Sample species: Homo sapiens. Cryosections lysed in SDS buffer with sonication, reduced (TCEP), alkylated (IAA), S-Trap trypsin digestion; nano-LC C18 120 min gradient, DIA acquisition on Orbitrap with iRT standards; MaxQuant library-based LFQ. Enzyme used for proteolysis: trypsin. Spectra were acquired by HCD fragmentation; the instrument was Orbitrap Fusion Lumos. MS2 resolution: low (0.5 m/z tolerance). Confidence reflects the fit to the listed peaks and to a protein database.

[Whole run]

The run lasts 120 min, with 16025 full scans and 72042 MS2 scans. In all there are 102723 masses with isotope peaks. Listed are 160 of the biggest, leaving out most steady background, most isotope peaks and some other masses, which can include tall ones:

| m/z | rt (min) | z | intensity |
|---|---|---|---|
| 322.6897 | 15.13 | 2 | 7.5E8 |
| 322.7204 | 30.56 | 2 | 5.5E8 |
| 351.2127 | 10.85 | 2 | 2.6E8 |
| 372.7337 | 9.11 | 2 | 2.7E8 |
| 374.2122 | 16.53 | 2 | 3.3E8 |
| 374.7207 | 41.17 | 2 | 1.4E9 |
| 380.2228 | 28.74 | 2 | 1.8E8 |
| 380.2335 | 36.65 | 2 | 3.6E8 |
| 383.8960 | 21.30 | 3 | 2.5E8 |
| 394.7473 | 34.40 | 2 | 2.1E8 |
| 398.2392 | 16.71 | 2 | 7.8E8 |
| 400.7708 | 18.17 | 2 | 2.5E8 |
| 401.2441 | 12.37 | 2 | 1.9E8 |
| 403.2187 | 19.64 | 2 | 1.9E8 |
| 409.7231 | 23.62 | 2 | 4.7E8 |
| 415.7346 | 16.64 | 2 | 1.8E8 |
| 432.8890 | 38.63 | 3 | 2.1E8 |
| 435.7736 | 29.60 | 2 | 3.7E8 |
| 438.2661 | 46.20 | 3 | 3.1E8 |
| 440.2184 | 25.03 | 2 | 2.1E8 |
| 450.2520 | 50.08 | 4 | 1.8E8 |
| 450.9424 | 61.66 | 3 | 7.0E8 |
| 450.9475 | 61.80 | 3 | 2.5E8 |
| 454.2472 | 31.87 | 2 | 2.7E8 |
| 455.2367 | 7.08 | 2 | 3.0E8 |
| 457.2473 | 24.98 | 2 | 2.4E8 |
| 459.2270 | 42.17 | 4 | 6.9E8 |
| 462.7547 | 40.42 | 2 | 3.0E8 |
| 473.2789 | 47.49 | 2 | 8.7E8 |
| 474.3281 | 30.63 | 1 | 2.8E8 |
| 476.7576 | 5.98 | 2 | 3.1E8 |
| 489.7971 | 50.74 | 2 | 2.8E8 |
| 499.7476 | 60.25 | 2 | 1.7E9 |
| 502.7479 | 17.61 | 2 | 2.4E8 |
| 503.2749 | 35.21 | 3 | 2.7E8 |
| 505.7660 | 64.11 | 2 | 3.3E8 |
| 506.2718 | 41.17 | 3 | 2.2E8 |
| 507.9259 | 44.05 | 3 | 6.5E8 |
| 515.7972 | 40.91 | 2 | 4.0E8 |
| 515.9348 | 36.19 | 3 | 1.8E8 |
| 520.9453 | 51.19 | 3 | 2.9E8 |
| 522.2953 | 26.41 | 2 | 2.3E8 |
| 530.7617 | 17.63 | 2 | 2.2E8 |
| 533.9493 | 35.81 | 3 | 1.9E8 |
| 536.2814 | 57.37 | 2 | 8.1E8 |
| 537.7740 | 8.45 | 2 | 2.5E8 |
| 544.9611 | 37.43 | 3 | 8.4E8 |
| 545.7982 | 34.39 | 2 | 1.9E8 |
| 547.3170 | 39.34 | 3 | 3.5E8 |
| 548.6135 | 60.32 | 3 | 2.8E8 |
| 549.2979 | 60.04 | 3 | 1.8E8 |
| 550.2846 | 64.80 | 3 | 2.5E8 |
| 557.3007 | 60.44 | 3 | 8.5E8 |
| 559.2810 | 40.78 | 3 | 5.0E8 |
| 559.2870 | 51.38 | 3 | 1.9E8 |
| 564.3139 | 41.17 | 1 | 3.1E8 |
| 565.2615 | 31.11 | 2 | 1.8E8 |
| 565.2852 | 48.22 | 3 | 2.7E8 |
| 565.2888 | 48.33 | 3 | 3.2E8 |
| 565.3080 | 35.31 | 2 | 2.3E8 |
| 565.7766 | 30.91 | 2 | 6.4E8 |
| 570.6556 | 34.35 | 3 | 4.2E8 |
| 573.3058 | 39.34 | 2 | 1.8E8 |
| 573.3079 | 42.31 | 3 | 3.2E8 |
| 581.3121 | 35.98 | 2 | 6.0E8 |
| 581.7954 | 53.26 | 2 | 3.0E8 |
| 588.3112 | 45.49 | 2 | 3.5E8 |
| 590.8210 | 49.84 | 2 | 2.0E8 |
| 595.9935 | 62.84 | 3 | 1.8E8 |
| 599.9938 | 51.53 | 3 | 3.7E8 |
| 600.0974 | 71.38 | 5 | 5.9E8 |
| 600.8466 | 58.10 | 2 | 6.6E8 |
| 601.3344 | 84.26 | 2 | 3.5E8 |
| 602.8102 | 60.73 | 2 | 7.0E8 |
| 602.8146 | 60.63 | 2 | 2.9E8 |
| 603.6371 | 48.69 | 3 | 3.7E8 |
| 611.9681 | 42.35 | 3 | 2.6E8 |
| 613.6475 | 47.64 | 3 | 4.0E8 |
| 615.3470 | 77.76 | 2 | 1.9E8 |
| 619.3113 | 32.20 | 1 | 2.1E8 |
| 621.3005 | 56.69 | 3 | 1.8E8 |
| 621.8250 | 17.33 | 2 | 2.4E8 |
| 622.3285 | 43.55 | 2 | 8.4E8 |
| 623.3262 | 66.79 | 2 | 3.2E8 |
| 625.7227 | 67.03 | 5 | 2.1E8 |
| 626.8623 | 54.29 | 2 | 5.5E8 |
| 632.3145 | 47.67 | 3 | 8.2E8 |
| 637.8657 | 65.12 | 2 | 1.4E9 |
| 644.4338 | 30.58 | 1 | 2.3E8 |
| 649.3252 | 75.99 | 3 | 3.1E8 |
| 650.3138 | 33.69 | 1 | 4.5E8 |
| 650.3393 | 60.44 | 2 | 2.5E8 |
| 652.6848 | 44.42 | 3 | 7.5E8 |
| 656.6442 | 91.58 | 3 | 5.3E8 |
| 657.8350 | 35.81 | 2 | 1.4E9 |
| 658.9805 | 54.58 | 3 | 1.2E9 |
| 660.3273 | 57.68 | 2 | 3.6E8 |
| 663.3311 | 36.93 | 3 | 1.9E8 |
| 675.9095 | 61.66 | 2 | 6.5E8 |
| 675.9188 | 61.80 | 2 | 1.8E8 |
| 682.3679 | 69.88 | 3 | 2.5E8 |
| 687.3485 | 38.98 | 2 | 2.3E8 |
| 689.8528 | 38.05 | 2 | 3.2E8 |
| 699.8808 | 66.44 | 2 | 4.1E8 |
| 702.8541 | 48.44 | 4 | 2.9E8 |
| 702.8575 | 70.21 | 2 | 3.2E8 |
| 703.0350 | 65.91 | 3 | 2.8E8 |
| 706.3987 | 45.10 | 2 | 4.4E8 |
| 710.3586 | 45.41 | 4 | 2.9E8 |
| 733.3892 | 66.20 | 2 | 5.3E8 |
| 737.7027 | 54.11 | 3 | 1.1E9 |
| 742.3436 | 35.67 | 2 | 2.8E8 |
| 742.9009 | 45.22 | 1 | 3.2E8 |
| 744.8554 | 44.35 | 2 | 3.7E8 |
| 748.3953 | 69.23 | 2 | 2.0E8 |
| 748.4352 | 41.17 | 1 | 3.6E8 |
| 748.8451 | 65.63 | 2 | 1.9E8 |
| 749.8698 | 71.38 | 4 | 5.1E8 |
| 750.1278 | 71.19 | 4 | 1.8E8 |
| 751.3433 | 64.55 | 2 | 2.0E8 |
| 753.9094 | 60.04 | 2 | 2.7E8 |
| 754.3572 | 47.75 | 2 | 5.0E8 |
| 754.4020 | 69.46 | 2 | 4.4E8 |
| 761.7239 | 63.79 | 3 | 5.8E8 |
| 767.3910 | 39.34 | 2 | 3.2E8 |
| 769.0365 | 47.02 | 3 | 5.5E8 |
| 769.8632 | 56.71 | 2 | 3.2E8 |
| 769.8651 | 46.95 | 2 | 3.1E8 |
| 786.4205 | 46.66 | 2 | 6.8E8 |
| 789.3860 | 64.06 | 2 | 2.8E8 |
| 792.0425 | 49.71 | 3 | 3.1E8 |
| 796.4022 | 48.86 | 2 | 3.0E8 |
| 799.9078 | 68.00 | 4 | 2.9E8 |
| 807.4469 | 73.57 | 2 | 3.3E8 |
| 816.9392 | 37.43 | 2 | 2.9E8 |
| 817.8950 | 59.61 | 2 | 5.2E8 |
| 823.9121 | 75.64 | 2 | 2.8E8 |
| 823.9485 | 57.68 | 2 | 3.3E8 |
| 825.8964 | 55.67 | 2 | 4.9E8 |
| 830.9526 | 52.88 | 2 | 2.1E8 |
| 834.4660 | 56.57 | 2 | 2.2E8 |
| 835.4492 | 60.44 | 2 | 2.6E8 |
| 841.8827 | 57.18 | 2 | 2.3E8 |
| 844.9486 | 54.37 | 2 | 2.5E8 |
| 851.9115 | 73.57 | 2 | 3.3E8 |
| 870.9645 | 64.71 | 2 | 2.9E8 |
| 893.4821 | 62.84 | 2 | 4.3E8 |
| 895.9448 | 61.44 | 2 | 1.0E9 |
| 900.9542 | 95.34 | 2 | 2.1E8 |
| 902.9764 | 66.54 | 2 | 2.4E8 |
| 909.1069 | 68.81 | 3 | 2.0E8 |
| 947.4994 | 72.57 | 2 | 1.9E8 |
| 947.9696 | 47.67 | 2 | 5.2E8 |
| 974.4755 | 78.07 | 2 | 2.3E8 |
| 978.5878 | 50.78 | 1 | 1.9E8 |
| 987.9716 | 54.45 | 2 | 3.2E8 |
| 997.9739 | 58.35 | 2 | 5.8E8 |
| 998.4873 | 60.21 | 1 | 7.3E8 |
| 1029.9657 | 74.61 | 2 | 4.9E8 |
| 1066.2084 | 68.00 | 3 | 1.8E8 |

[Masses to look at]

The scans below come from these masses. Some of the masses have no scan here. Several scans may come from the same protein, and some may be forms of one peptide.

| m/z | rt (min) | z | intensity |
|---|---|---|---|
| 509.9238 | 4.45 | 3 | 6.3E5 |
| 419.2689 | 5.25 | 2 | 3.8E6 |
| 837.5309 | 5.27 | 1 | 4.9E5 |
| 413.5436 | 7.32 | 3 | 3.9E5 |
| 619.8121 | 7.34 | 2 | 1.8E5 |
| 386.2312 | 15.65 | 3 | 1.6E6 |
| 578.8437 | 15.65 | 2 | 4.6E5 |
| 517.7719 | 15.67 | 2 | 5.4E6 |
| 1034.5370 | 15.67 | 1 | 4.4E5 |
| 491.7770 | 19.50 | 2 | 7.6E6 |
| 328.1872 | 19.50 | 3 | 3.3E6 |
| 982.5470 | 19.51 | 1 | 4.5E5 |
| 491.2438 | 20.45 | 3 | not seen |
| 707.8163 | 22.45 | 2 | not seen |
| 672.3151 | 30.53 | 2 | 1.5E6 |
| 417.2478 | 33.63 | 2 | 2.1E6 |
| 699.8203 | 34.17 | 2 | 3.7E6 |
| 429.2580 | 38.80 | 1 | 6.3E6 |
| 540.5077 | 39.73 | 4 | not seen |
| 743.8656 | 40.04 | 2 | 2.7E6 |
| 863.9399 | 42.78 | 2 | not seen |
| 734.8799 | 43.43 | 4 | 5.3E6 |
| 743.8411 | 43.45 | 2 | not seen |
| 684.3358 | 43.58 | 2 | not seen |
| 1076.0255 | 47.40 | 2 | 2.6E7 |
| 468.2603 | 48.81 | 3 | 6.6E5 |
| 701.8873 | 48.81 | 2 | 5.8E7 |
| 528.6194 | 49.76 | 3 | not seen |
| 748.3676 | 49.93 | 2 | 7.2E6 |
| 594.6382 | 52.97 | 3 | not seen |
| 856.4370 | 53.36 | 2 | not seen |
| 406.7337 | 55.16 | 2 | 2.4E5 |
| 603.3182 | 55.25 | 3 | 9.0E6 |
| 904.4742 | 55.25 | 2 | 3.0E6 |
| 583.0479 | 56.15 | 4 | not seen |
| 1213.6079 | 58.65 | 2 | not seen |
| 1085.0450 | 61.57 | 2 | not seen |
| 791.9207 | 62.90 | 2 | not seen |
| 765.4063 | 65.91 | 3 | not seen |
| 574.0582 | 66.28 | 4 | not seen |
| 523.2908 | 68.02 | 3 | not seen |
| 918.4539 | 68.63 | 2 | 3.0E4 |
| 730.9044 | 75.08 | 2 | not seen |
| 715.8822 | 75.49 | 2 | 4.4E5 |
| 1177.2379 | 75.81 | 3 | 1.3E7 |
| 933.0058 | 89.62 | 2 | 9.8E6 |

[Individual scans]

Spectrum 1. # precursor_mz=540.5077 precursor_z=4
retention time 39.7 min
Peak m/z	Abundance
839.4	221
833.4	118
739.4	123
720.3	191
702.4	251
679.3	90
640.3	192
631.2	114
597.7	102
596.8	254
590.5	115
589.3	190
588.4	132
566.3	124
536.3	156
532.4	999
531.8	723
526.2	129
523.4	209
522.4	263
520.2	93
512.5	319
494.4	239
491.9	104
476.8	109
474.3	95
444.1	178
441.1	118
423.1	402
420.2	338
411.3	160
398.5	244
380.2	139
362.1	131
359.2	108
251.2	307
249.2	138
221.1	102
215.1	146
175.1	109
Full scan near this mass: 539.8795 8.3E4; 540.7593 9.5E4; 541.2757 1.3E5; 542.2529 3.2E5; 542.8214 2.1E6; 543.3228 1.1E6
Peaks accounted for:
  175.1 y1
  411.3 y3
  526.2 y4
  640.3 y5
  739.4 y6
  596.8 y10 2+
  398.5 y10 3+
  251.2 b2
  380.2 b3
  566.3 b4
  679.3 b5
  532.4 y13 3+ or b8 2+
  536.3 precursor-H2O 4+
Candidates: {"LHEWIC[Trioxidation]HPDLQVNDHVR": "85%"}
From: Nebulin (NEB, P20929)

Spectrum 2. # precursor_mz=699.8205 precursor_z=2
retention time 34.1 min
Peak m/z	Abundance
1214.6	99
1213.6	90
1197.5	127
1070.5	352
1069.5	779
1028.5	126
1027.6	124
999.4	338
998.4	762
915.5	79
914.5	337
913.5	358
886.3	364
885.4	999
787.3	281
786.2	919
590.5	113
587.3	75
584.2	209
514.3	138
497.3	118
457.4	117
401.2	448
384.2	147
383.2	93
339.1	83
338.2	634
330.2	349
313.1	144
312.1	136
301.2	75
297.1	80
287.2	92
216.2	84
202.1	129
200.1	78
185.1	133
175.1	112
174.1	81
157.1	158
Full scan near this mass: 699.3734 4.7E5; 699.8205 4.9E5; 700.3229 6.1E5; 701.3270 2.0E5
Peaks accounted for:
  175.1 y1
  338.2 y2
  584.2 y4
  786.2 y6
  885.4 y7
  998.4 y8
  1069.5 y9
  1197.5 y10
  202.1 b2
  330.2 b3
  401.2 b4
  514.3 b5
  157.1 y1-H2O
  590.5 y10-H2O 2+
  185.1 b2-NH3
  312.1 b3-H2O
  313.1 b3-NH3
  383.2 b4-H2O
  384.2 b4-NH3
  497.3 b5-NH3
  174.1 a2
  787.3 y6 isotope
  886.3 y7 isotope
  999.4 y8 isotope
  1070.5 y9 isotope
Candidates: {"NSQALVSDMDYR": "99%"}
From: Nebulin (NEB, P20929)

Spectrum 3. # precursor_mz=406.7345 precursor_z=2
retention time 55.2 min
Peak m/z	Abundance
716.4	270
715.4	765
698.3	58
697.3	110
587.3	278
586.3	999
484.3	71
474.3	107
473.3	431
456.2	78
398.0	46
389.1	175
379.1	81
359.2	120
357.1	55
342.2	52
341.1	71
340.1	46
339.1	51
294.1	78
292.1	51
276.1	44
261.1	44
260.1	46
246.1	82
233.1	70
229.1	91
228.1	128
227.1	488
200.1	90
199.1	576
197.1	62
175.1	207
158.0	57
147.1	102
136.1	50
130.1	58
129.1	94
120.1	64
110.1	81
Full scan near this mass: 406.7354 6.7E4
Peaks accounted for:
  175.1 y1
  246.1 y2
  359.2 y3
  473.3 y4
  586.3 y5
  715.4 y6
  227.1 b2
  158.0 y1-NH3
  456.2 y4-NH3
  697.3 y6-H2O
  199.1 a2
  474.3 y4 isotope
  587.3 y5 isotope
  716.4 y6 isotope
Candidates: {"PEINLAR": "99%"}
From: Nebulin (NEB, P20929)

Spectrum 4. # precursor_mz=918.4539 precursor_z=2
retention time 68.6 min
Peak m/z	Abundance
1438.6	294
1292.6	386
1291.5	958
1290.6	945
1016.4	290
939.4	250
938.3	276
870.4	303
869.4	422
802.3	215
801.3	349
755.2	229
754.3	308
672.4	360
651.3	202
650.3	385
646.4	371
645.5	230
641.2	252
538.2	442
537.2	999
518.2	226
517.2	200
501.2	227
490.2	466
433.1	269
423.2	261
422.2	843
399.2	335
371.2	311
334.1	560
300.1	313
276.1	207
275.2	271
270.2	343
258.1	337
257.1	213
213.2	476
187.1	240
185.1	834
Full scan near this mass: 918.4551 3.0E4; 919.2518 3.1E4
Peaks accounted for:
  275.2 y2
  422.2 y3
  537.2 y4
  650.3 y5
  801.3 y6
  938.3 y7
  1290.6 y11
  869.4 y15 2+
  213.2 b2
  270.2 b3
  399.2 b4
  257.1 y2-H2O
  258.1 y2-NH3
  185.1 a2
  371.2 a4
  518.2 a5
  423.2 y3 isotope
  538.2 y4 isotope
  651.3 y5 isotope
  802.3 y6 isotope
  1291.5 y11 isotope
Candidates: {"VIGEFPGVVHC[Trioxidation]LDFQK": "90%"}
From: Nebulin (NEB, P20929)

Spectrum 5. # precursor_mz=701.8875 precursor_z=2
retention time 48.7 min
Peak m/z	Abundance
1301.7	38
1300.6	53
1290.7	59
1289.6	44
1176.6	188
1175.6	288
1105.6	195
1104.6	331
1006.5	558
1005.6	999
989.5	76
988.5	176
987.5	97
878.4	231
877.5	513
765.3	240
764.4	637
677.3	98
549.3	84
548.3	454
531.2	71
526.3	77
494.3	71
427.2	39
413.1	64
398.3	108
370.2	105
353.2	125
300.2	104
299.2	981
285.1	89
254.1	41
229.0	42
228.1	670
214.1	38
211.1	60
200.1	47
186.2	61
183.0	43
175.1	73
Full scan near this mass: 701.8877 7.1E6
Peaks accounted for:
  175.1 y1
  548.3 y4
  677.3 y5
  764.4 y6
  877.5 y7
  1005.6 y8
  1104.6 y9
  1175.6 y10
  1289.6 y11
  228.1 b2
  299.2 b3
  398.3 b4
  526.3 b5
  531.2 y4-NH3
  987.5 y8-H2O
  988.5 y8-NH3
  494.3 y8-H2O 2+
  211.1 b2-NH3
  200.1 a2
  370.2 a4
  549.3 y4 isotope
  765.3 y6 isotope
  878.4 y7 isotope
  989.5 y8-NH3 isotope
  1006.5 y8 isotope
  1105.6 y9 isotope
  1176.6 y10 isotope
Candidates: {"INAVQISEPLYR": "99%"}
From: Nebulin (NEB, P20929)

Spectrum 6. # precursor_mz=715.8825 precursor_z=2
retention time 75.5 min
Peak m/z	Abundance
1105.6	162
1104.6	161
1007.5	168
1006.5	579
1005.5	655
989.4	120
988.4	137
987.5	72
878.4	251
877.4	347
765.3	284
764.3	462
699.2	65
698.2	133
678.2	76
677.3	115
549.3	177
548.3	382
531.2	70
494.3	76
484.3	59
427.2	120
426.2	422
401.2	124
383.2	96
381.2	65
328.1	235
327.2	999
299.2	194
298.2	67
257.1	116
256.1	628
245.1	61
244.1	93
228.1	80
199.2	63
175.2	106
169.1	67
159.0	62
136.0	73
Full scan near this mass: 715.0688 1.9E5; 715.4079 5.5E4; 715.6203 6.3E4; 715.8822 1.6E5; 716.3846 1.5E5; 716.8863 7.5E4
Against scan 5, this peptide measures about 27.99 Da heavier. Recurring here: scan 5's y1, y4, y5, y6, y7, y8 and y9. Moved by the same mass: that scan's b2 to 256.1, b3 to 327.2, b4 to 426.2.
Peaks accounted for:
  175.2 y1
  548.3 y4
  677.3 y5
  764.3 y6
  383.2 y6 2+
  877.4 y7
  1005.5 y8
  1104.6 y9
  256.1 b2
  327.2 b3
  426.2 b4
  531.2 y4-NH3
  987.5 y8-H2O
  988.4 y8-NH3
  494.3 y8-H2O 2+
  228.1 a2
  299.2 a3
  136.0 immonium Y
  427.2 b4 isotope
  549.3 y4 isotope
  765.3 y6 isotope
  878.4 y7 isotope
Candidates: {"[Formyl]-INAVQISEPLYR": "90%"}
From: Nebulin (NEB, P20929)

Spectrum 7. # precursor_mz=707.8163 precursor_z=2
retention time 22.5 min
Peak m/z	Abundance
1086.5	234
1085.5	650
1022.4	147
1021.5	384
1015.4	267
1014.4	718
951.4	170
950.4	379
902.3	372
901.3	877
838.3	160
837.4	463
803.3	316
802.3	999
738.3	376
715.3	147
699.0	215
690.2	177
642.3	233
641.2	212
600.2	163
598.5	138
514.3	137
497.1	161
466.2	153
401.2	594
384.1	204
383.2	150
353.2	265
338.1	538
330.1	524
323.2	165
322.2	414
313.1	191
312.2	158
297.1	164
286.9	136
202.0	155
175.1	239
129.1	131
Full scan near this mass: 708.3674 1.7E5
Compared with scan 2, the neutral mass is about 15.99 Da heavier. The peaks in common include scan 2's b2, b3, b4, b5, y1 and y2. Shifted by that mass: that scan's y4 to 600.2, y6 to 802.3, y7 to 901.3, y8 to 1014.4, y9 to 1085.5.
Peaks accounted for:
  175.1 y1
  338.1 y2
  600.2 y4
  715.3 y5
  802.3 y6
  901.3 y7
  1014.4 y8
  1085.5 y9
  202.0 b2
  330.1 b3
  401.2 b4
  514.3 b5
  598.5 y10-H2O 2+
  312.2 b3-H2O
  313.1 b3-NH3
  383.2 b4-H2O
  384.1 b4-NH3
  497.1 b5-NH3
  699.0 precursor-H2O 2+
  803.3 y6 isotope
  902.3 y7 isotope
  1015.4 y8 isotope
  1086.5 y9 isotope
Candidates: {"NSQALVSDM[Oxidation]DYR": "99%"}
From: Nebulin (NEB, P20929)

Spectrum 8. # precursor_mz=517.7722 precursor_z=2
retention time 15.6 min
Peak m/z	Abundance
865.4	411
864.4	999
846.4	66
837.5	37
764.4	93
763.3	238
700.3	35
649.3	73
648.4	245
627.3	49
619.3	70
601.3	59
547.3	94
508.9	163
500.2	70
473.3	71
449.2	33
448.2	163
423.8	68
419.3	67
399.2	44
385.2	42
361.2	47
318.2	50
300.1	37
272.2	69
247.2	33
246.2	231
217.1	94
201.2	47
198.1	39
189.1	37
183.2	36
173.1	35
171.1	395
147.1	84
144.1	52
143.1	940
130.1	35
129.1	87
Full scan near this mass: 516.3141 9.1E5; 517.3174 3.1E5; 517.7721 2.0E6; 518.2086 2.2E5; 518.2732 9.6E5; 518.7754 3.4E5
Peaks accounted for:
  147.1 y1
  246.2 y2
  361.2 y3
  448.2 y4
  547.3 y5
  648.4 y6
  763.3 y7
  864.4 y8
  171.1 b2
  272.2 b3
  129.1 y1-H2O
  846.4 y8-H2O
  143.1 a2
  508.9 precursor-H2O 2+
  449.2 y4 isotope
  649.3 y6 isotope
  764.4 y7 isotope
  865.4 y8 isotope
Candidates: {"AVTDTVSDVK": "99%"}
From: Nebulin (NEB, P20929)

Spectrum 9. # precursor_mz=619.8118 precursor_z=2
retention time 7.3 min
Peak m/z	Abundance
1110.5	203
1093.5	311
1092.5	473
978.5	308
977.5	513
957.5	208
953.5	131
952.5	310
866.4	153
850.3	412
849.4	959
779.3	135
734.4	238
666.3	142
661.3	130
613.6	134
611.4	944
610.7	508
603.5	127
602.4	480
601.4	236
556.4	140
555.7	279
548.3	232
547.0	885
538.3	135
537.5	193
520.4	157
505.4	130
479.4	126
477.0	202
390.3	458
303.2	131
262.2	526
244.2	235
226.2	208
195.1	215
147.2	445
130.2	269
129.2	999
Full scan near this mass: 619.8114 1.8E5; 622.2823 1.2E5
Peaks accounted for:
  147.2 y1
  262.2 y2
  390.3 y3
  505.4 y4
  548.3 b4
  734.4 b5
  849.4 b6
  977.5 b7
  1092.5 b8
  547.0 b8 2+
  129.2 y1-H2O
  303.2 b2-NH3
  244.2 y2-H2O or y4-H2O 2+
  610.7 precursor-H2O 2+
  850.3 b6 isotope
  978.5 b7 isotope
  1093.5 b8 isotope
Candidates: {"YREVWDKDK": "99%"}
From: Nebulin (NEB, P20929)

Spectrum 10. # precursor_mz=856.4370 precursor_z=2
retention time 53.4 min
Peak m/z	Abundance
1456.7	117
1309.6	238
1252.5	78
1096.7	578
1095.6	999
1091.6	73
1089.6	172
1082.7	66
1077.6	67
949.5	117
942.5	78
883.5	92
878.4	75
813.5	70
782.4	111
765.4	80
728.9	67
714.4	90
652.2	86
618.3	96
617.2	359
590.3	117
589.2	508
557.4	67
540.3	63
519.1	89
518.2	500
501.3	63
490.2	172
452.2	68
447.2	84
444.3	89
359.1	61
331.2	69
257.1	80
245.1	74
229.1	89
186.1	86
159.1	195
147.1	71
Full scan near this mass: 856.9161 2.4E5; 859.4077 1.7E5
Peaks accounted for:
  147.1 y1
  331.2 y3
  444.3 y4
  557.4 y5
  782.4 y7
  883.5 y8
  1095.6 y10
  159.1 b2
  447.2 b4
  518.2 b5
  617.2 b6
  714.4 b7
  765.4 y7-NH3
  1077.6 y10-H2O
  490.2 a5
  589.2 a6
  519.1 b5 isotope
  618.3 b6 isotope
  1096.7 y10 isotope
Candidates: {"GTC[Trioxidation]HAVPDTPQILLAK": "85%"}
From: Nebulin (NEB, P20929)

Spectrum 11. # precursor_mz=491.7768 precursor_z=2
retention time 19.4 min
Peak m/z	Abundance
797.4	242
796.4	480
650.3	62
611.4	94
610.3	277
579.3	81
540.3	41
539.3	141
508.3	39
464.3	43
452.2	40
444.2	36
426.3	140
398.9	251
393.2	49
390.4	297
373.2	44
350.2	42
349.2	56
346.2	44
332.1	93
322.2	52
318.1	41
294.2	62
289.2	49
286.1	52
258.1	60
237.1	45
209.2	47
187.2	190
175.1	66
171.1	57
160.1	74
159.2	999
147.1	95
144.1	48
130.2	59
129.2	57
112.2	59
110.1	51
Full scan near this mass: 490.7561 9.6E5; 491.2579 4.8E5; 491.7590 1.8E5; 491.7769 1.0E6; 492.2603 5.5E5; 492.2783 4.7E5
Peaks accounted for:
  147.1 y1
  289.2 y3
  426.3 y4
  539.3 y5
  610.3 y6
  796.4 y7
  398.9 y7 2+
  187.2 b2
  373.2 b3
  444.2 b4
  129.2 y1-H2O
  130.2 y1-NH3
  110.1 immonium H
  540.3 y5 isotope
  611.4 y6 isotope
  797.4 y7 isotope
Candidates: {"SVWAIHAAK": "99%"}
From: Nebulin (NEB, P20929)

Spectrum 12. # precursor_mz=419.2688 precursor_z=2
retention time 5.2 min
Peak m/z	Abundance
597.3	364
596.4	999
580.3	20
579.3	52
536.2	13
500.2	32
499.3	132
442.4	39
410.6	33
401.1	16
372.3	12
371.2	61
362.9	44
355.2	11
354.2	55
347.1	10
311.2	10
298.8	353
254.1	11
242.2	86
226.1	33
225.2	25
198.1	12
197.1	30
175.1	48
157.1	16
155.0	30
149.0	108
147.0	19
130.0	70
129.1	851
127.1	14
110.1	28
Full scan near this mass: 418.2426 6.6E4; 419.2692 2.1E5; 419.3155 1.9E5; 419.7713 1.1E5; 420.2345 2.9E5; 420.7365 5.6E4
Peaks accounted for:
  175.1 y1
  371.2 y3
  442.4 y4
  499.3 y5
  596.4 y6
  298.8 y6 2+
  362.9 y7 2+
  242.2 b2
  354.2 y3-NH3
  579.3 y6-NH3
  225.2 b2-NH3
  355.2 y3-NH3 isotope
  372.3 y3 isotope
  500.2 y5 isotope
  580.3 y6-NH3 isotope
  597.3 y6 isotope
Candidates: {"LKPGAPVR": "90%"}

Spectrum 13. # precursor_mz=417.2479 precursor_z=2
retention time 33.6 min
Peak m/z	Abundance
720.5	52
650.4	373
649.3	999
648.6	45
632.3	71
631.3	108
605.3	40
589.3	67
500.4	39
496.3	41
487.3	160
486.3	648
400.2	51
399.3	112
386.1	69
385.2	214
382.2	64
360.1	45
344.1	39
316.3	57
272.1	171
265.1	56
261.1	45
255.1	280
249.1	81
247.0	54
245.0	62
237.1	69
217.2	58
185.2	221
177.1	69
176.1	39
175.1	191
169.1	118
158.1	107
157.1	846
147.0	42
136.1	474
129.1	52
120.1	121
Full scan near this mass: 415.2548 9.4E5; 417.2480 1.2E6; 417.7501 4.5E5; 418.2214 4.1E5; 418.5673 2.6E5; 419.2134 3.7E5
Peaks accounted for:
  175.1 y1
  272.1 y2
  385.2 y3
  486.3 y4
  649.3 y5
  185.2 b2
  255.1 y2-NH3
  157.1 a2
  631.3 y5-H2O or a6
  136.1 immonium Y
  386.1 y3 isotope
  487.3 y4 isotope
  650.4 y5 isotope
Candidates: {"ALYTLPR": "99%"}
From: Nebulin (NEB, P20929)

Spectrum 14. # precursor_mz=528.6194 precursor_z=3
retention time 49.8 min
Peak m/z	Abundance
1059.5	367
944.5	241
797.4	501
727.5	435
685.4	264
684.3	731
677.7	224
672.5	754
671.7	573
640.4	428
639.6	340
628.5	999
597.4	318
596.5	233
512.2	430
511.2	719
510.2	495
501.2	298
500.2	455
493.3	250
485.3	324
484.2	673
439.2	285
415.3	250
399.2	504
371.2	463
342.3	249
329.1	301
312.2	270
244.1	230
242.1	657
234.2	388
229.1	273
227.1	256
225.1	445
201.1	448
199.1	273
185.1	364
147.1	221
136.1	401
Peaks accounted for:
  147.1 y1
  234.2 y2
  371.2 y3
  484.2 y4
  597.4 y5
  684.3 y6
  797.4 y7
  399.2 y7 2+
  944.5 y8
  1059.5 y9
  628.5 y11 2+
  671.7 y12 2+
  242.1 b2
  329.1 b3
  640.4 b6
  225.1 b2-NH3
  312.2 b3-NH3
  685.4 y6 isotope
Candidates: {"IQSPVDM[Oxidation]LSILHSK": "99%"}
From: Nebulin (NEB, P20929)

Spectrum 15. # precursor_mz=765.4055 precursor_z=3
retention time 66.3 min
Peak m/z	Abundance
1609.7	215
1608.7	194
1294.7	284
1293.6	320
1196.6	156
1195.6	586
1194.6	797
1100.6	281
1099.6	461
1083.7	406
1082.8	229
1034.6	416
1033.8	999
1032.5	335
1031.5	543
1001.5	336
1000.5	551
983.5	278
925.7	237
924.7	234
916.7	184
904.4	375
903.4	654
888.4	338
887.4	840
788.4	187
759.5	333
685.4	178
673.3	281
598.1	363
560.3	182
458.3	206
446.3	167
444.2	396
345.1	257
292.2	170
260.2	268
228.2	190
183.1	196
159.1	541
Peaks accounted for:
  260.2 y2
  446.3 y3
  560.3 y4
  673.3 y5
  788.4 y6
  903.4 y7
  1031.5 y8
  1194.6 y9
  598.1 y9 2+
  1293.6 y10
  1608.7 y13
  925.7 y15 2+
  1033.8 y17 2+
  1082.8 y18 2+
  228.2 b2
  444.2 b4
  685.4 b6
  887.4 b8
  1000.5 b9
  1099.6 b10
  924.7 b16 2+
  916.7 y15-H2O 2+
  983.5 y16 2+ or b9-NH3
  159.1 immonium W
  888.4 b8 isotope
  904.4 y7 isotope
  1001.5 b9 isotope
  1032.5 y8 isotope
  1100.6 b10 isotope
  1195.6 y9 isotope
  1294.7 y10 isotope
  1609.7 y13 isotope
Candidates: {"KVTDQISDIVYKDDLNWLK via the M+1 peak": "75%"}
From: Nebulin (NEB, P20929), if the peptide is right

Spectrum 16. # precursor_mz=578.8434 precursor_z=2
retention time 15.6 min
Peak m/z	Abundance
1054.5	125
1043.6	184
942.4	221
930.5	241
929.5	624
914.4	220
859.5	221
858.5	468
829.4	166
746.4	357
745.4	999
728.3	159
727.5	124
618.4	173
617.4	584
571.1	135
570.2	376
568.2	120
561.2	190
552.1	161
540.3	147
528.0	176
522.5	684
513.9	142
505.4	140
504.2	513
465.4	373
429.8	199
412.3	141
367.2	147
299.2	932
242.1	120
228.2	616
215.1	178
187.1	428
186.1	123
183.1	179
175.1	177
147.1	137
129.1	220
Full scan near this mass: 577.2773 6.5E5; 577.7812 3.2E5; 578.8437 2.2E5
Peaks accounted for:
  175.1 y1
  504.2 y4
  617.4 y5
  745.4 y6
  858.5 y7
  429.8 y7 2+
  929.5 y8
  465.4 y8 2+
  1043.6 y9
  522.5 y9 2+
  228.2 b2
  299.2 b3
  412.3 b4
  540.3 b5
  727.5 y6-H2O
  570.2 precursor-H2O 2+
  505.4 y4 isotope
  618.4 y5 isotope
  746.4 y6 isotope
  859.5 y7 isotope
  930.5 y8 isotope
Candidates: {"INALQISNKR": "99%"}
From: Nebulin (NEB, P20929)

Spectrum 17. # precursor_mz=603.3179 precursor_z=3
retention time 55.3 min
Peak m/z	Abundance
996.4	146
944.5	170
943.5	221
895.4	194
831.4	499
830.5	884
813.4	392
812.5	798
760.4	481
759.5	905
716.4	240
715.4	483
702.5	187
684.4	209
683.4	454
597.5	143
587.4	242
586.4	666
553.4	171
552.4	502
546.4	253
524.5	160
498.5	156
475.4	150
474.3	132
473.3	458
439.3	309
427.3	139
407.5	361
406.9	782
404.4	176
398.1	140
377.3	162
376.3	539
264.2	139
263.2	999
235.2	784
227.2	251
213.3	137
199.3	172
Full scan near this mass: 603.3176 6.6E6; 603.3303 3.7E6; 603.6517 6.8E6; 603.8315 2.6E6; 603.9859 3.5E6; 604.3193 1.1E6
Against scan 3, the neutral mass is about 995.48 Da heavier. The peaks in common include that scan's y4, y5 and y6.
Peaks accounted for:
  473.3 y4
  586.4 y5
  715.4 y6
  812.5 y7
  406.9 y7 2+
  439.3 b4
  552.4 b5
  683.4 b6
  895.4 b8
  996.4 b9
  597.5 precursor-H2O 3+
  474.3 y4 isotope
  553.4 b5 isotope
  587.4 y5 isotope
  684.4 b6 isotope
  716.4 y6 isotope
  813.4 y7 isotope
Candidates: {"TSIHIMPDTPEINLAR": "99%"}
From: Nebulin (NEB, P20929)

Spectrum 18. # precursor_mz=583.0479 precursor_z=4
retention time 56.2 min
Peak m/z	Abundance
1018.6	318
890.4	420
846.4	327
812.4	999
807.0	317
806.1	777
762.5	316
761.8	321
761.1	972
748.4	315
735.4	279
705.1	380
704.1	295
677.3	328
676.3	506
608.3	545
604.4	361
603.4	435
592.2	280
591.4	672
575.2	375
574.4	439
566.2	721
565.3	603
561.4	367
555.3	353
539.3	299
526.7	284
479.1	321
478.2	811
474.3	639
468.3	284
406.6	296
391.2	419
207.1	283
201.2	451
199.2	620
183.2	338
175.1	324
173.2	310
Peaks accounted for:
  890.4 y7
  1018.6 y8
  705.1 y11 2+
  762.5 y12 2+
  806.1 y13 2+
  478.2 b4
  591.4 y9 2+ or b5
  479.1 b4 isotope
Candidates: {"KAYDLQSDNLYKSDLEWLK": "90%"}
From: Nebulin (NEB, P20929)

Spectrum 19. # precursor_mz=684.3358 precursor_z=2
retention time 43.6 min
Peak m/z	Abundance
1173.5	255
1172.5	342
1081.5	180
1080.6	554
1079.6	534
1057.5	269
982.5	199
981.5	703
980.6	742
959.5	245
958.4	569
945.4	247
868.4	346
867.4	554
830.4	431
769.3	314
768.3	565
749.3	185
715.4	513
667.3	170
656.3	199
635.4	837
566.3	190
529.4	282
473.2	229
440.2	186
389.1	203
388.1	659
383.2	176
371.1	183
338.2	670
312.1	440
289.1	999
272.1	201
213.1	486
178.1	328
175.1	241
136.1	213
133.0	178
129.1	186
Peaks accounted for:
  175.1 y1
  338.2 y2
  566.3 y4
  768.3 y6
  867.4 y7
  980.6 y8
  1079.6 y9
  289.1 b2
  388.1 b3
  272.1 b2-NH3
  371.1 b3-NH3
  133.0 a1
  473.2 a4
  136.1 immonium Y
  389.1 b3 isotope
  769.3 y6 isotope
  868.4 y7 isotope
Candidates: {"C[Carbamidomethyl]QVLVSDIDYR": "99%"}
From: Nebulin (NEB, P20929)

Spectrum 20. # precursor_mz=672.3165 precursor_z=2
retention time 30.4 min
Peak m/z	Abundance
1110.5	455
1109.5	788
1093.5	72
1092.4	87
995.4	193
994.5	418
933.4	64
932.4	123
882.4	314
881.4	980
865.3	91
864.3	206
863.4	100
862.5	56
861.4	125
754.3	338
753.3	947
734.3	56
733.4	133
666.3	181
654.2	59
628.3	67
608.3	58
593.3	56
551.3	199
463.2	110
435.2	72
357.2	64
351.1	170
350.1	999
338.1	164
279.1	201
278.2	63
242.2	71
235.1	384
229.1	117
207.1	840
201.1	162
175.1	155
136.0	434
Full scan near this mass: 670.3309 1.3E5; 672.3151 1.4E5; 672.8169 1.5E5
Peaks accounted for:
  175.1 y1
  338.1 y2
  551.3 y4
  666.3 y5
  753.3 y6
  881.4 y7
  994.5 y8
  1109.5 y9
  235.1 b2
  350.1 b3
  463.2 b4
  863.4 y7-H2O
  864.3 y7-NH3
  1092.4 y9-NH3
  207.1 a2
  435.2 a4
  136.0 immonium Y
  351.1 b3 isotope
  754.3 y6 isotope
  865.3 y7-NH3 isotope
  882.4 y7 isotope
  995.4 y8 isotope
  1093.5 y9-NH3 isotope
  1110.5 y9 isotope
Candidates: {"AYDLQSDNVYR": "99%"}
From: Nebulin (NEB, P20929)

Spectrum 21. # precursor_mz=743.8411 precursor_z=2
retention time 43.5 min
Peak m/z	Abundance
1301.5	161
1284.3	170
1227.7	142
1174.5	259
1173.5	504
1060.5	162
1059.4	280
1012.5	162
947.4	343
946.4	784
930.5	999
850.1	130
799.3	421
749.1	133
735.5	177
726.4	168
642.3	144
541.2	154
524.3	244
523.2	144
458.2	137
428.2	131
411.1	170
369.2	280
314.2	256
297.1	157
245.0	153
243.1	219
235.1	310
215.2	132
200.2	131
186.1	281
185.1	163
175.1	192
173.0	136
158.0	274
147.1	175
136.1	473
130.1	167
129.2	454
Peaks accounted for:
  175.1 y1
  799.3 y6
  946.4 y7
  1059.4 y8
  1173.5 y9
  1301.5 y10
  186.1 b2
  314.2 b3
  428.2 b4
  541.2 b5
  642.3 y10-H2O 2+
  297.1 b3-NH3
  411.1 b4-NH3
  523.2 b5-H2O
  158.0 a2 or y1-NH3
  524.3 y4 or b5-NH3
  136.1 immonium Y
  947.4 y7 isotope
  1060.5 y8 isotope
  1174.5 y9 isotope
Candidates: {"NAQNIFC[Carbamidomethyl]DSVYR": "99%"}
From: Nebulin (NEB, P20929)

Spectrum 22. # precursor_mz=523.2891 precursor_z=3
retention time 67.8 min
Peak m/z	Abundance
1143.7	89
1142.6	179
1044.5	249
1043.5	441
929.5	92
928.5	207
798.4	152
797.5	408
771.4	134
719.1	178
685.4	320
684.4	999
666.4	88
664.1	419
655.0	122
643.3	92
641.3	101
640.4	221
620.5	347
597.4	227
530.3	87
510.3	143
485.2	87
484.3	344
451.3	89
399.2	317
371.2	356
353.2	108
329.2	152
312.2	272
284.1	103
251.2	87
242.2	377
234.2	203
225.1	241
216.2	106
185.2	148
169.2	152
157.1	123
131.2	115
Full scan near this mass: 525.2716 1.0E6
Relative to scan 14, the neutral mass is about 15.99 Da lighter. Shared peaks include scan 14's b6, y2, y3, y4, y5, y6, y7 and y7 2+. Moved by the same mass, divided by the ion's charge: that scan's y8 to 928.5, y9 to 1043.5, y11 2+ to 620.5, y12 2+ to 664.1.
Peaks accounted for:
  234.2 y2
  371.2 y3
  484.3 y4
  597.4 y5
  684.4 y6
  797.5 y7
  399.2 y7 2+
  928.5 y8
  1043.5 y9
  1142.6 y10
  620.5 y11 2+
  664.1 y12 2+
  242.2 b2
  329.2 b3
  640.4 b6
  771.4 b7
  216.2 y2-H2O
  353.2 y3-H2O
  666.4 y6-H2O
  655.0 y12-H2O 2+
  719.1 y13-H2O 2+
  225.1 b2-NH3
  312.2 b3-NH3
  485.2 y4 isotope
  641.3 b6 isotope
  685.4 y6 isotope
  798.4 y7 isotope
  929.5 y8 isotope
  1044.5 y9 isotope
  1143.7 y10 isotope
Candidates: {"IQSPVDMLSILHSK": "99%"}
From: Nebulin (NEB, P20929)

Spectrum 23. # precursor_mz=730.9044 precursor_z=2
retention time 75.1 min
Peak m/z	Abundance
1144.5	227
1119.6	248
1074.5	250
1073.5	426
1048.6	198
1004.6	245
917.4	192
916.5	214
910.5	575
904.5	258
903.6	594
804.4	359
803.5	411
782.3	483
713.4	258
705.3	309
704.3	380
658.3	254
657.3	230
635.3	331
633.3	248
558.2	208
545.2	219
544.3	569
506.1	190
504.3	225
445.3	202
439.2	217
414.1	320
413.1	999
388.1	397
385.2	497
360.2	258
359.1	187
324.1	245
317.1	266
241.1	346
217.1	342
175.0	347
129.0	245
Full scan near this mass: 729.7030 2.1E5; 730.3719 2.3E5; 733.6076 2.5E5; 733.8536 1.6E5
Peaks accounted for:
  317.1 y3
  445.3 y4
  544.3 y5
  903.6 y8
  1004.6 y9
  1119.6 y10
  241.1 b2
  558.2 b5
  1144.5 b10
  129.0 y1-H2O
  324.1 b3-H2O
  439.2 b4-H2O
  545.2 y5 isotope
  904.5 y8 isotope
Candidates: {"[Formyl]-LVTDTPVYVQAVK": "85%"}
From: Nebulin (NEB, P20929)

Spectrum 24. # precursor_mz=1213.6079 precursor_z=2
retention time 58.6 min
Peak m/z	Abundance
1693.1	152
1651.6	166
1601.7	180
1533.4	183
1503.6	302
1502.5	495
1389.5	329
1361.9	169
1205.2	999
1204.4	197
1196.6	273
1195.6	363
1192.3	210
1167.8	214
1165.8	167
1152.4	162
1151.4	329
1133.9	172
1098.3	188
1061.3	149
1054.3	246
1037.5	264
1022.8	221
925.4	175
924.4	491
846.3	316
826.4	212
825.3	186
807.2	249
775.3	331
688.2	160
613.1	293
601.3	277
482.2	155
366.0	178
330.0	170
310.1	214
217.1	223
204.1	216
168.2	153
Peaks accounted for:
  310.1 y2
  601.3 y4
  775.3 y6
  846.3 y7
  1389.5 y12
  1502.5 y13
  1601.7 y14
  217.1 b2
  330.0 b3
  825.3 b7
  924.4 b8
  1037.5 b9
  1151.4 b10
  1651.6 b15
  826.4 b15 2+
  807.2 b7-H2O
  688.2 y5 or b6
  1204.4 precursor-H2O 2+
  925.4 b8 isotope
  1152.4 b10 isotope
  1503.6 y13 isotope
Candidates: {"ESLIMNHVLNTSQLASSYQYK": "99%"}
From: Nebulin (NEB, P20929)

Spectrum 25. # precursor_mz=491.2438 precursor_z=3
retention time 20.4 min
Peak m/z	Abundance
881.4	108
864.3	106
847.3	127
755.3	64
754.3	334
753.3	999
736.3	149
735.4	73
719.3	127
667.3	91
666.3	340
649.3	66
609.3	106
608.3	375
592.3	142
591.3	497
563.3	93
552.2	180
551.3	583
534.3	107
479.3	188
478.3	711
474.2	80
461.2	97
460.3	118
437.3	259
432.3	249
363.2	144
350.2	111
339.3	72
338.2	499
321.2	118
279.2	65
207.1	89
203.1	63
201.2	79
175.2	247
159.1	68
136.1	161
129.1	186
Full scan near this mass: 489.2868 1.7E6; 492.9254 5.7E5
Against scan 20, this peptide measures about 128.09 Da heavier. Recurring here: scan 20's y1, y2, y4, y5, y6 and y7. Moved by the same mass: scan 20's b2 to 363.2 (b3 here), b3 to 478.3 (b4 here), b4 to 591.3 (b5 here).
Peaks accounted for:
  175.2 y1
  338.2 y2
  437.3 y3
  551.3 y4
  666.3 y5
  753.3 y6
  881.4 y7
  363.2 b3
  478.3 b4
  591.3 b5
  719.3 b6
  321.2 y2-NH3
  534.3 y4-NH3
  735.4 y6-H2O
  736.3 y6-NH3
  432.3 y7-H2O 2+
  460.3 b4-H2O
  563.3 a5
  136.1 immonium Y
  479.3 b4 isotope
  552.2 y4 isotope
  592.3 b5 isotope
  667.3 y5 isotope
  754.3 y6 isotope
Candidates: {"KAYDLQSDNVYR": "99%"}
From: Nebulin (NEB, P20929)

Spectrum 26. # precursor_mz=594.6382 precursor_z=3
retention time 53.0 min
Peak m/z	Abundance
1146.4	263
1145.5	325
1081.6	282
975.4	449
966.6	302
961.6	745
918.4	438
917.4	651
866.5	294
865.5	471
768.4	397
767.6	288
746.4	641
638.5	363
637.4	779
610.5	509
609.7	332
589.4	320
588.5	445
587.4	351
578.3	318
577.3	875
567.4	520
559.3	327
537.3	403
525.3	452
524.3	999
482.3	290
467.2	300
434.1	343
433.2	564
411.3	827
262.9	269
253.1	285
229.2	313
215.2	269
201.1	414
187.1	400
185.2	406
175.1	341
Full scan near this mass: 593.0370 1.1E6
Peaks accounted for:
  175.1 y1
  411.3 y3
  524.3 y4
  262.9 y4 2+
  637.4 y5
  768.4 y6
  865.5 y7
  433.2 y7 2+
  966.6 y8
  1081.6 y9
  609.7 y10 2+
  767.6 y13 2+
  917.4 b8
  1145.5 b10
  525.3 y4 isotope
  638.5 y5 isotope
  866.5 y7 isotope
  918.4 b8 isotope
  1146.4 b10 isotope
Candidates: {"[Formyl]-GYTTIHDTPMLLHVR": "85%"}
From: Nebulin (NEB, P20929)

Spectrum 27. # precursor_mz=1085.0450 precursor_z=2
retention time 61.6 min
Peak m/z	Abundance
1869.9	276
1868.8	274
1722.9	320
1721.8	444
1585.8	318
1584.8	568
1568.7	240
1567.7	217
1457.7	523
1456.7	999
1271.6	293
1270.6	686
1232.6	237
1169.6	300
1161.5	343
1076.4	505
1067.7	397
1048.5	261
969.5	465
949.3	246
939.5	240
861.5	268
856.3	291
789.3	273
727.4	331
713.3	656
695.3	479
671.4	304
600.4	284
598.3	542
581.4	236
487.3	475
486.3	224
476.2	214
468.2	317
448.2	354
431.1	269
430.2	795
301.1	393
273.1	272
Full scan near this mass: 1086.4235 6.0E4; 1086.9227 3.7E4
Peaks accounted for:
  598.3 y5
  727.4 y6
  856.3 y7
  969.5 y8
  1169.6 y10
  1270.6 y11
  1456.7 y12
  1584.8 y13
  1721.8 y14
  861.5 y14 2+
  1868.8 y15
  301.1 b2
  448.2 b3
  713.3 b5
  581.4 y5-NH3
  476.2 y8-H2O 2+
  1567.7 y13-NH3
  430.2 b3-H2O
  695.3 b5-H2O
  273.1 a2
  1076.4 precursor-H2O 2+
  431.1 b3-H2O isotope
  1271.6 y11 isotope
  1457.7 y12 isotope
  1568.7 y13-NH3 isotope
  1585.8 y13 isotope
  1722.9 y14 isotope
  1869.9 y15 isotope
Candidates: {"HYFHQWTSLLEEPNVIR": "99%"}
From: Nebulin (NEB, P20929)

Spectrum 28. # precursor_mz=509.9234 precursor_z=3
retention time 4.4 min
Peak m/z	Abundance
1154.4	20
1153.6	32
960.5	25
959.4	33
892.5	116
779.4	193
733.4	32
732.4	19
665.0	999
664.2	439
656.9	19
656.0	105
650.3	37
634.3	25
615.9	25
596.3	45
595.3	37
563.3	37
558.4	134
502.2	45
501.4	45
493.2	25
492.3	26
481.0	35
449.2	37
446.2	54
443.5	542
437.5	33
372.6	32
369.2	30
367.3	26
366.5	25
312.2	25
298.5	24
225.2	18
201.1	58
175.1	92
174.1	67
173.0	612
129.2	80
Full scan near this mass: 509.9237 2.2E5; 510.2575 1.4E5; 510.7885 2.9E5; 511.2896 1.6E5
Peaks accounted for:
  175.1 y1
  312.2 y2
  449.2 y3
  596.3 y4
  733.4 y5
  367.3 y5 2+
  959.4 y7
  558.4 y8 2+
  615.9 y9 2+
  664.2 y10 2+
  443.5 y10 3+
  201.1 b2
  656.0 y10-NH3 2+
  173.0 a2
  960.5 y7 isotope
Candidates: {"SIPDRPEHFHHR": "99%"}
From: Nebulin (NEB, P20929)

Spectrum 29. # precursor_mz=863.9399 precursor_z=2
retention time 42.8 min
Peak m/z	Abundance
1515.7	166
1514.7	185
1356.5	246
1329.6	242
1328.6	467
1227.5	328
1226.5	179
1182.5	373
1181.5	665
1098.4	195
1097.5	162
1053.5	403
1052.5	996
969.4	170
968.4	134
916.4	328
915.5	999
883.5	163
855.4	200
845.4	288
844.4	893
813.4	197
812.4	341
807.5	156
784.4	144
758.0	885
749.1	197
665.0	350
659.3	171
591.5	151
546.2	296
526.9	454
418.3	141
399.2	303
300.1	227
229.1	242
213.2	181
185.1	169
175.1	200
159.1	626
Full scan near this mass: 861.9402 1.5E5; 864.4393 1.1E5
Peaks accounted for:
  175.1 y1
  418.3 y3
  659.3 y5
  844.4 y7
  915.5 y8
  1052.5 y9
  526.9 y9 2+
  1181.5 y10
  1328.6 y11
  665.0 y11 2+
  1514.7 y12
  758.0 y12 2+
  807.5 y13 2+
  213.2 b2
  399.2 b3
  812.4 b6
  883.5 b7
  185.1 a2
  784.4 a6
  546.2 y4 or b4
  591.5 y10 2+ or b10 2+
  159.1 immonium W
  813.4 b6 isotope
  845.4 y7 isotope
  916.4 y8 isotope
  1053.5 y9 isotope
  1182.5 y10 isotope
  1329.6 y11 isotope
  1515.7 y12 isotope
Candidates: {"LVWFEHAGQIQNER": "99%"}
From: Nebulin (NEB, P20929)

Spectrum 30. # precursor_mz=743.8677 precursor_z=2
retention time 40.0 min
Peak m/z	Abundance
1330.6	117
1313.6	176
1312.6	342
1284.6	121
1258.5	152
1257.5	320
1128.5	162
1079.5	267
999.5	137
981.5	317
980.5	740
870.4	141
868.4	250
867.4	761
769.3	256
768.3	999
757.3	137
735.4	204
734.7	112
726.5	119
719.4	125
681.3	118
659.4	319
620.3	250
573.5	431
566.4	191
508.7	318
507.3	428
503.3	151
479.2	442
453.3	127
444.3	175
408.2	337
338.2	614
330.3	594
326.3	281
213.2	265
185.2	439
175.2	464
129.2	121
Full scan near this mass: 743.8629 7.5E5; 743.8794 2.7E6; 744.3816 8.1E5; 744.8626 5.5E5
Compared with scan 19, this peptide measures about 119.06 Da heavier. Shared peaks include that scan's y1, y2, y4, y6, y7, y8 and y9. Shifted by that mass: that scan's b2 to 408.2 (b3 here), b3 to 507.3 (b4 here).
Peaks accounted for:
  175.2 y1
  338.2 y2
  453.3 y3
  566.4 y4
  681.3 y5
  768.3 y6
  867.4 y7
  980.5 y8
  1079.5 y9
  408.2 b3
  507.3 b4
  620.3 b5
  719.4 b6
  1312.6 b11
  479.2 a4
  1284.6 a11
  734.7 precursor-H2O 2+
  769.3 y6 isotope
  868.4 y7 isotope
  981.5 y8 isotope
  1313.6 b11 isotope
Candidates: {"KC[Trioxidation]QVLVSDIDYR": "85%"}
From: Nebulin (NEB, P20929)

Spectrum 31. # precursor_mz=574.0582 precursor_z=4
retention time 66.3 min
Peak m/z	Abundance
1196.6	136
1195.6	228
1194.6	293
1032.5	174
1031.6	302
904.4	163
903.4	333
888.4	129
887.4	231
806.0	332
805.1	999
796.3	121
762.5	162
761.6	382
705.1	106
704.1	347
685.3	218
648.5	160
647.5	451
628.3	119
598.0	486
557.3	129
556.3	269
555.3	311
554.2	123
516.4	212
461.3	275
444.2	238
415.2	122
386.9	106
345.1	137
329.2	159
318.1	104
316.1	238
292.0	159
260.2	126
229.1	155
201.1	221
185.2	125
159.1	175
Peaks accounted for:
  260.2 y2
  903.4 y7
  1031.6 y8
  516.4 y8 2+
  1194.6 y9
  598.0 y9 2+
  647.5 y10 2+
  704.1 y11 2+
  761.6 y12 2+
  805.1 y13 2+
  329.2 b3
  444.2 b4
  685.3 b6
  386.9 b7 2+
  887.4 b8
  554.2 b5-H2O
  555.3 b5-NH3
  159.1 immonium W
  888.4 b8 isotope
  904.4 y7 isotope
  1032.5 y8 isotope
  1195.6 y9 isotope
Candidates: {"KVTDQISDIVYKDDLNWLK": "99%"}
From: Nebulin (NEB, P20929)

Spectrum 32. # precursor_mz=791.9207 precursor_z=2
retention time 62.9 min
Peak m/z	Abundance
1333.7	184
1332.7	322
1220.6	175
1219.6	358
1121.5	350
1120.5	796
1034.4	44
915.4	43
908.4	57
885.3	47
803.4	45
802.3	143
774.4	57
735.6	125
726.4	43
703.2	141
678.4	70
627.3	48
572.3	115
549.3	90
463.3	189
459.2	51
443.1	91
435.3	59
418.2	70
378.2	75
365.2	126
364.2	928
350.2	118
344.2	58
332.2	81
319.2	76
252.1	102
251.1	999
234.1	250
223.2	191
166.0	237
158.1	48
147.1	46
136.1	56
Peaks accounted for:
  147.1 y1
  319.2 y3
  418.2 y4
  549.3 y5
  678.4 y6
  908.4 y8
  1120.5 y10
  1219.6 y11
  1332.7 y12
  735.6 y13 2+
  251.1 b2
  364.2 b3
  463.3 b4
  1034.4 b9
  726.4 y13-H2O 2+
  234.1 b2-NH3
  223.2 a2
  435.3 a4
  365.2 b3 isotope
  1121.5 y10 isotope
  1220.6 y11 isotope
  1333.7 y12 isotope
Candidates: {"IHIVPDMVEMVTAK": "99%"}
From: Nebulin (NEB, P20929)

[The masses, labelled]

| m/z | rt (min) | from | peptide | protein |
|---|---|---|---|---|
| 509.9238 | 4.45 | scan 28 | SIPDRPEHFHHR | NEB |
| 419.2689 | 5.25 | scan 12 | LKPGAPVR | - |
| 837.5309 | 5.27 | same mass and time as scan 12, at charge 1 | LKPGAPVR | - |
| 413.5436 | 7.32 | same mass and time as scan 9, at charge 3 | YREVWDKDK | NEB |
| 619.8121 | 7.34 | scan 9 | YREVWDKDK | NEB |
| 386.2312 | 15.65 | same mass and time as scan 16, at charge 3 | INALQISNKR | NEB |
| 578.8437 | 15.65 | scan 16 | INALQISNKR | NEB |
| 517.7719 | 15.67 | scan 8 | AVTDTVSDVK | NEB |
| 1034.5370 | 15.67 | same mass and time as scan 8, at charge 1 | AVTDTVSDVK | NEB |
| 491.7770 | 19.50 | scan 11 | SVWAIHAAK | NEB |
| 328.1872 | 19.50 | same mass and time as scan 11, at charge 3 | SVWAIHAAK | NEB |
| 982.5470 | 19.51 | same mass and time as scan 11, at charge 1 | SVWAIHAAK | NEB |
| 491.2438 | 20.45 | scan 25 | KAYDLQSDNVYR | NEB |
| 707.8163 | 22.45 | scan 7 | NSQALVSDM[Oxidation]DYR | NEB |
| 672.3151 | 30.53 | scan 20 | AYDLQSDNVYR | NEB |
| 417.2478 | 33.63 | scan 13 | ALYTLPR | NEB |
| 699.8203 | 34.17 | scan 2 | NSQALVSDMDYR | NEB |
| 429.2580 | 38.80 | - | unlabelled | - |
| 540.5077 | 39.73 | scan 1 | LHEWIC[Trioxidation]HPDLQVNDHVR | NEB |
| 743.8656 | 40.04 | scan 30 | KC[Trioxidation]QVLVSDIDYR | NEB |
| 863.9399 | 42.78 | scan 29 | LVWFEHAGQIQNER | NEB |
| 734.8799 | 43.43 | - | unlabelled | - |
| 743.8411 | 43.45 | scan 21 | NAQNIFC[Carbamidomethyl]DSVYR | NEB |
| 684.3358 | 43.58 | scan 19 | C[Carbamidomethyl]QVLVSDIDYR | NEB |
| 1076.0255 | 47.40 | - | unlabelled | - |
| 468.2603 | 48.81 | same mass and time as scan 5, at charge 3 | INAVQISEPLYR | NEB |
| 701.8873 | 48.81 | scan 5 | INAVQISEPLYR | NEB |
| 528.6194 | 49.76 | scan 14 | IQSPVDM[Oxidation]LSILHSK | NEB |
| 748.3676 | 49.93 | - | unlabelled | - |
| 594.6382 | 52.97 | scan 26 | [Formyl]-GYTTIHDTPMLLHVR | NEB |
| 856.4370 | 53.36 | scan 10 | GTC[Trioxidation]HAVPDTPQILLAK | NEB |
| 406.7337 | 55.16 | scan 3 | PEINLAR | NEB |
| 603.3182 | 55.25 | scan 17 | TSIHIMPDTPEINLAR | NEB |
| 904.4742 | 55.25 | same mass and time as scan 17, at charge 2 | TSIHIMPDTPEINLAR | NEB |
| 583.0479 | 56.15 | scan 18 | KAYDLQSDNLYKSDLEWLK | NEB |
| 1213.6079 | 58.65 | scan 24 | ESLIMNHVLNTSQLASSYQYK | NEB |
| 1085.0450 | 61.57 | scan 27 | HYFHQWTSLLEEPNVIR | NEB |
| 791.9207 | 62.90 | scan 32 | IHIVPDMVEMVTAK | NEB |
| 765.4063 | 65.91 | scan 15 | KVTDQISDIVYKDDLNWLK via the M+1 peak (uncertain) | NEB, if the peptide is right |
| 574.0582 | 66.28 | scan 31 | KVTDQISDIVYKDDLNWLK | NEB |
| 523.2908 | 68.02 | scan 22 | IQSPVDMLSILHSK | NEB |
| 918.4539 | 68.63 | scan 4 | VIGEFPGVVHC[Trioxidation]LDFQK | NEB |
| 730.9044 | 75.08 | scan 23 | [Formyl]-LVTDTPVYVQAVK | NEB |
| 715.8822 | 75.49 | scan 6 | [Formyl]-INAVQISEPLYR | NEB |
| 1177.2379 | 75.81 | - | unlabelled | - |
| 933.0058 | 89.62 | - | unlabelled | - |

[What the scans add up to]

- Scans 1, 2, 3, 4, 5, 6, 7, 8, 9, 10, 11, 13, 14, 16, 17, 18, 19, 20, 21, 22, 23, 24, 25, 26, 27, 28, 29, 30, 31 and 32: 27 peptides of Nebulin (NEB, P20929). These scans cover residues 4275-4283, 4315-4326, 4346-4364, 4414-4425, 4449-4458, 5596-5607, 5639-5663, 5758-5783, 5974-5987, 6045-6056, 6212-6227, 6271-6287, 6450-6456, 6490-6503, 6518-6553, 6593-6605, 7015-7036, 7188-7202, 7327-7342 and 7549-7569 of its 8525 residues. Scan 15 may belong here too.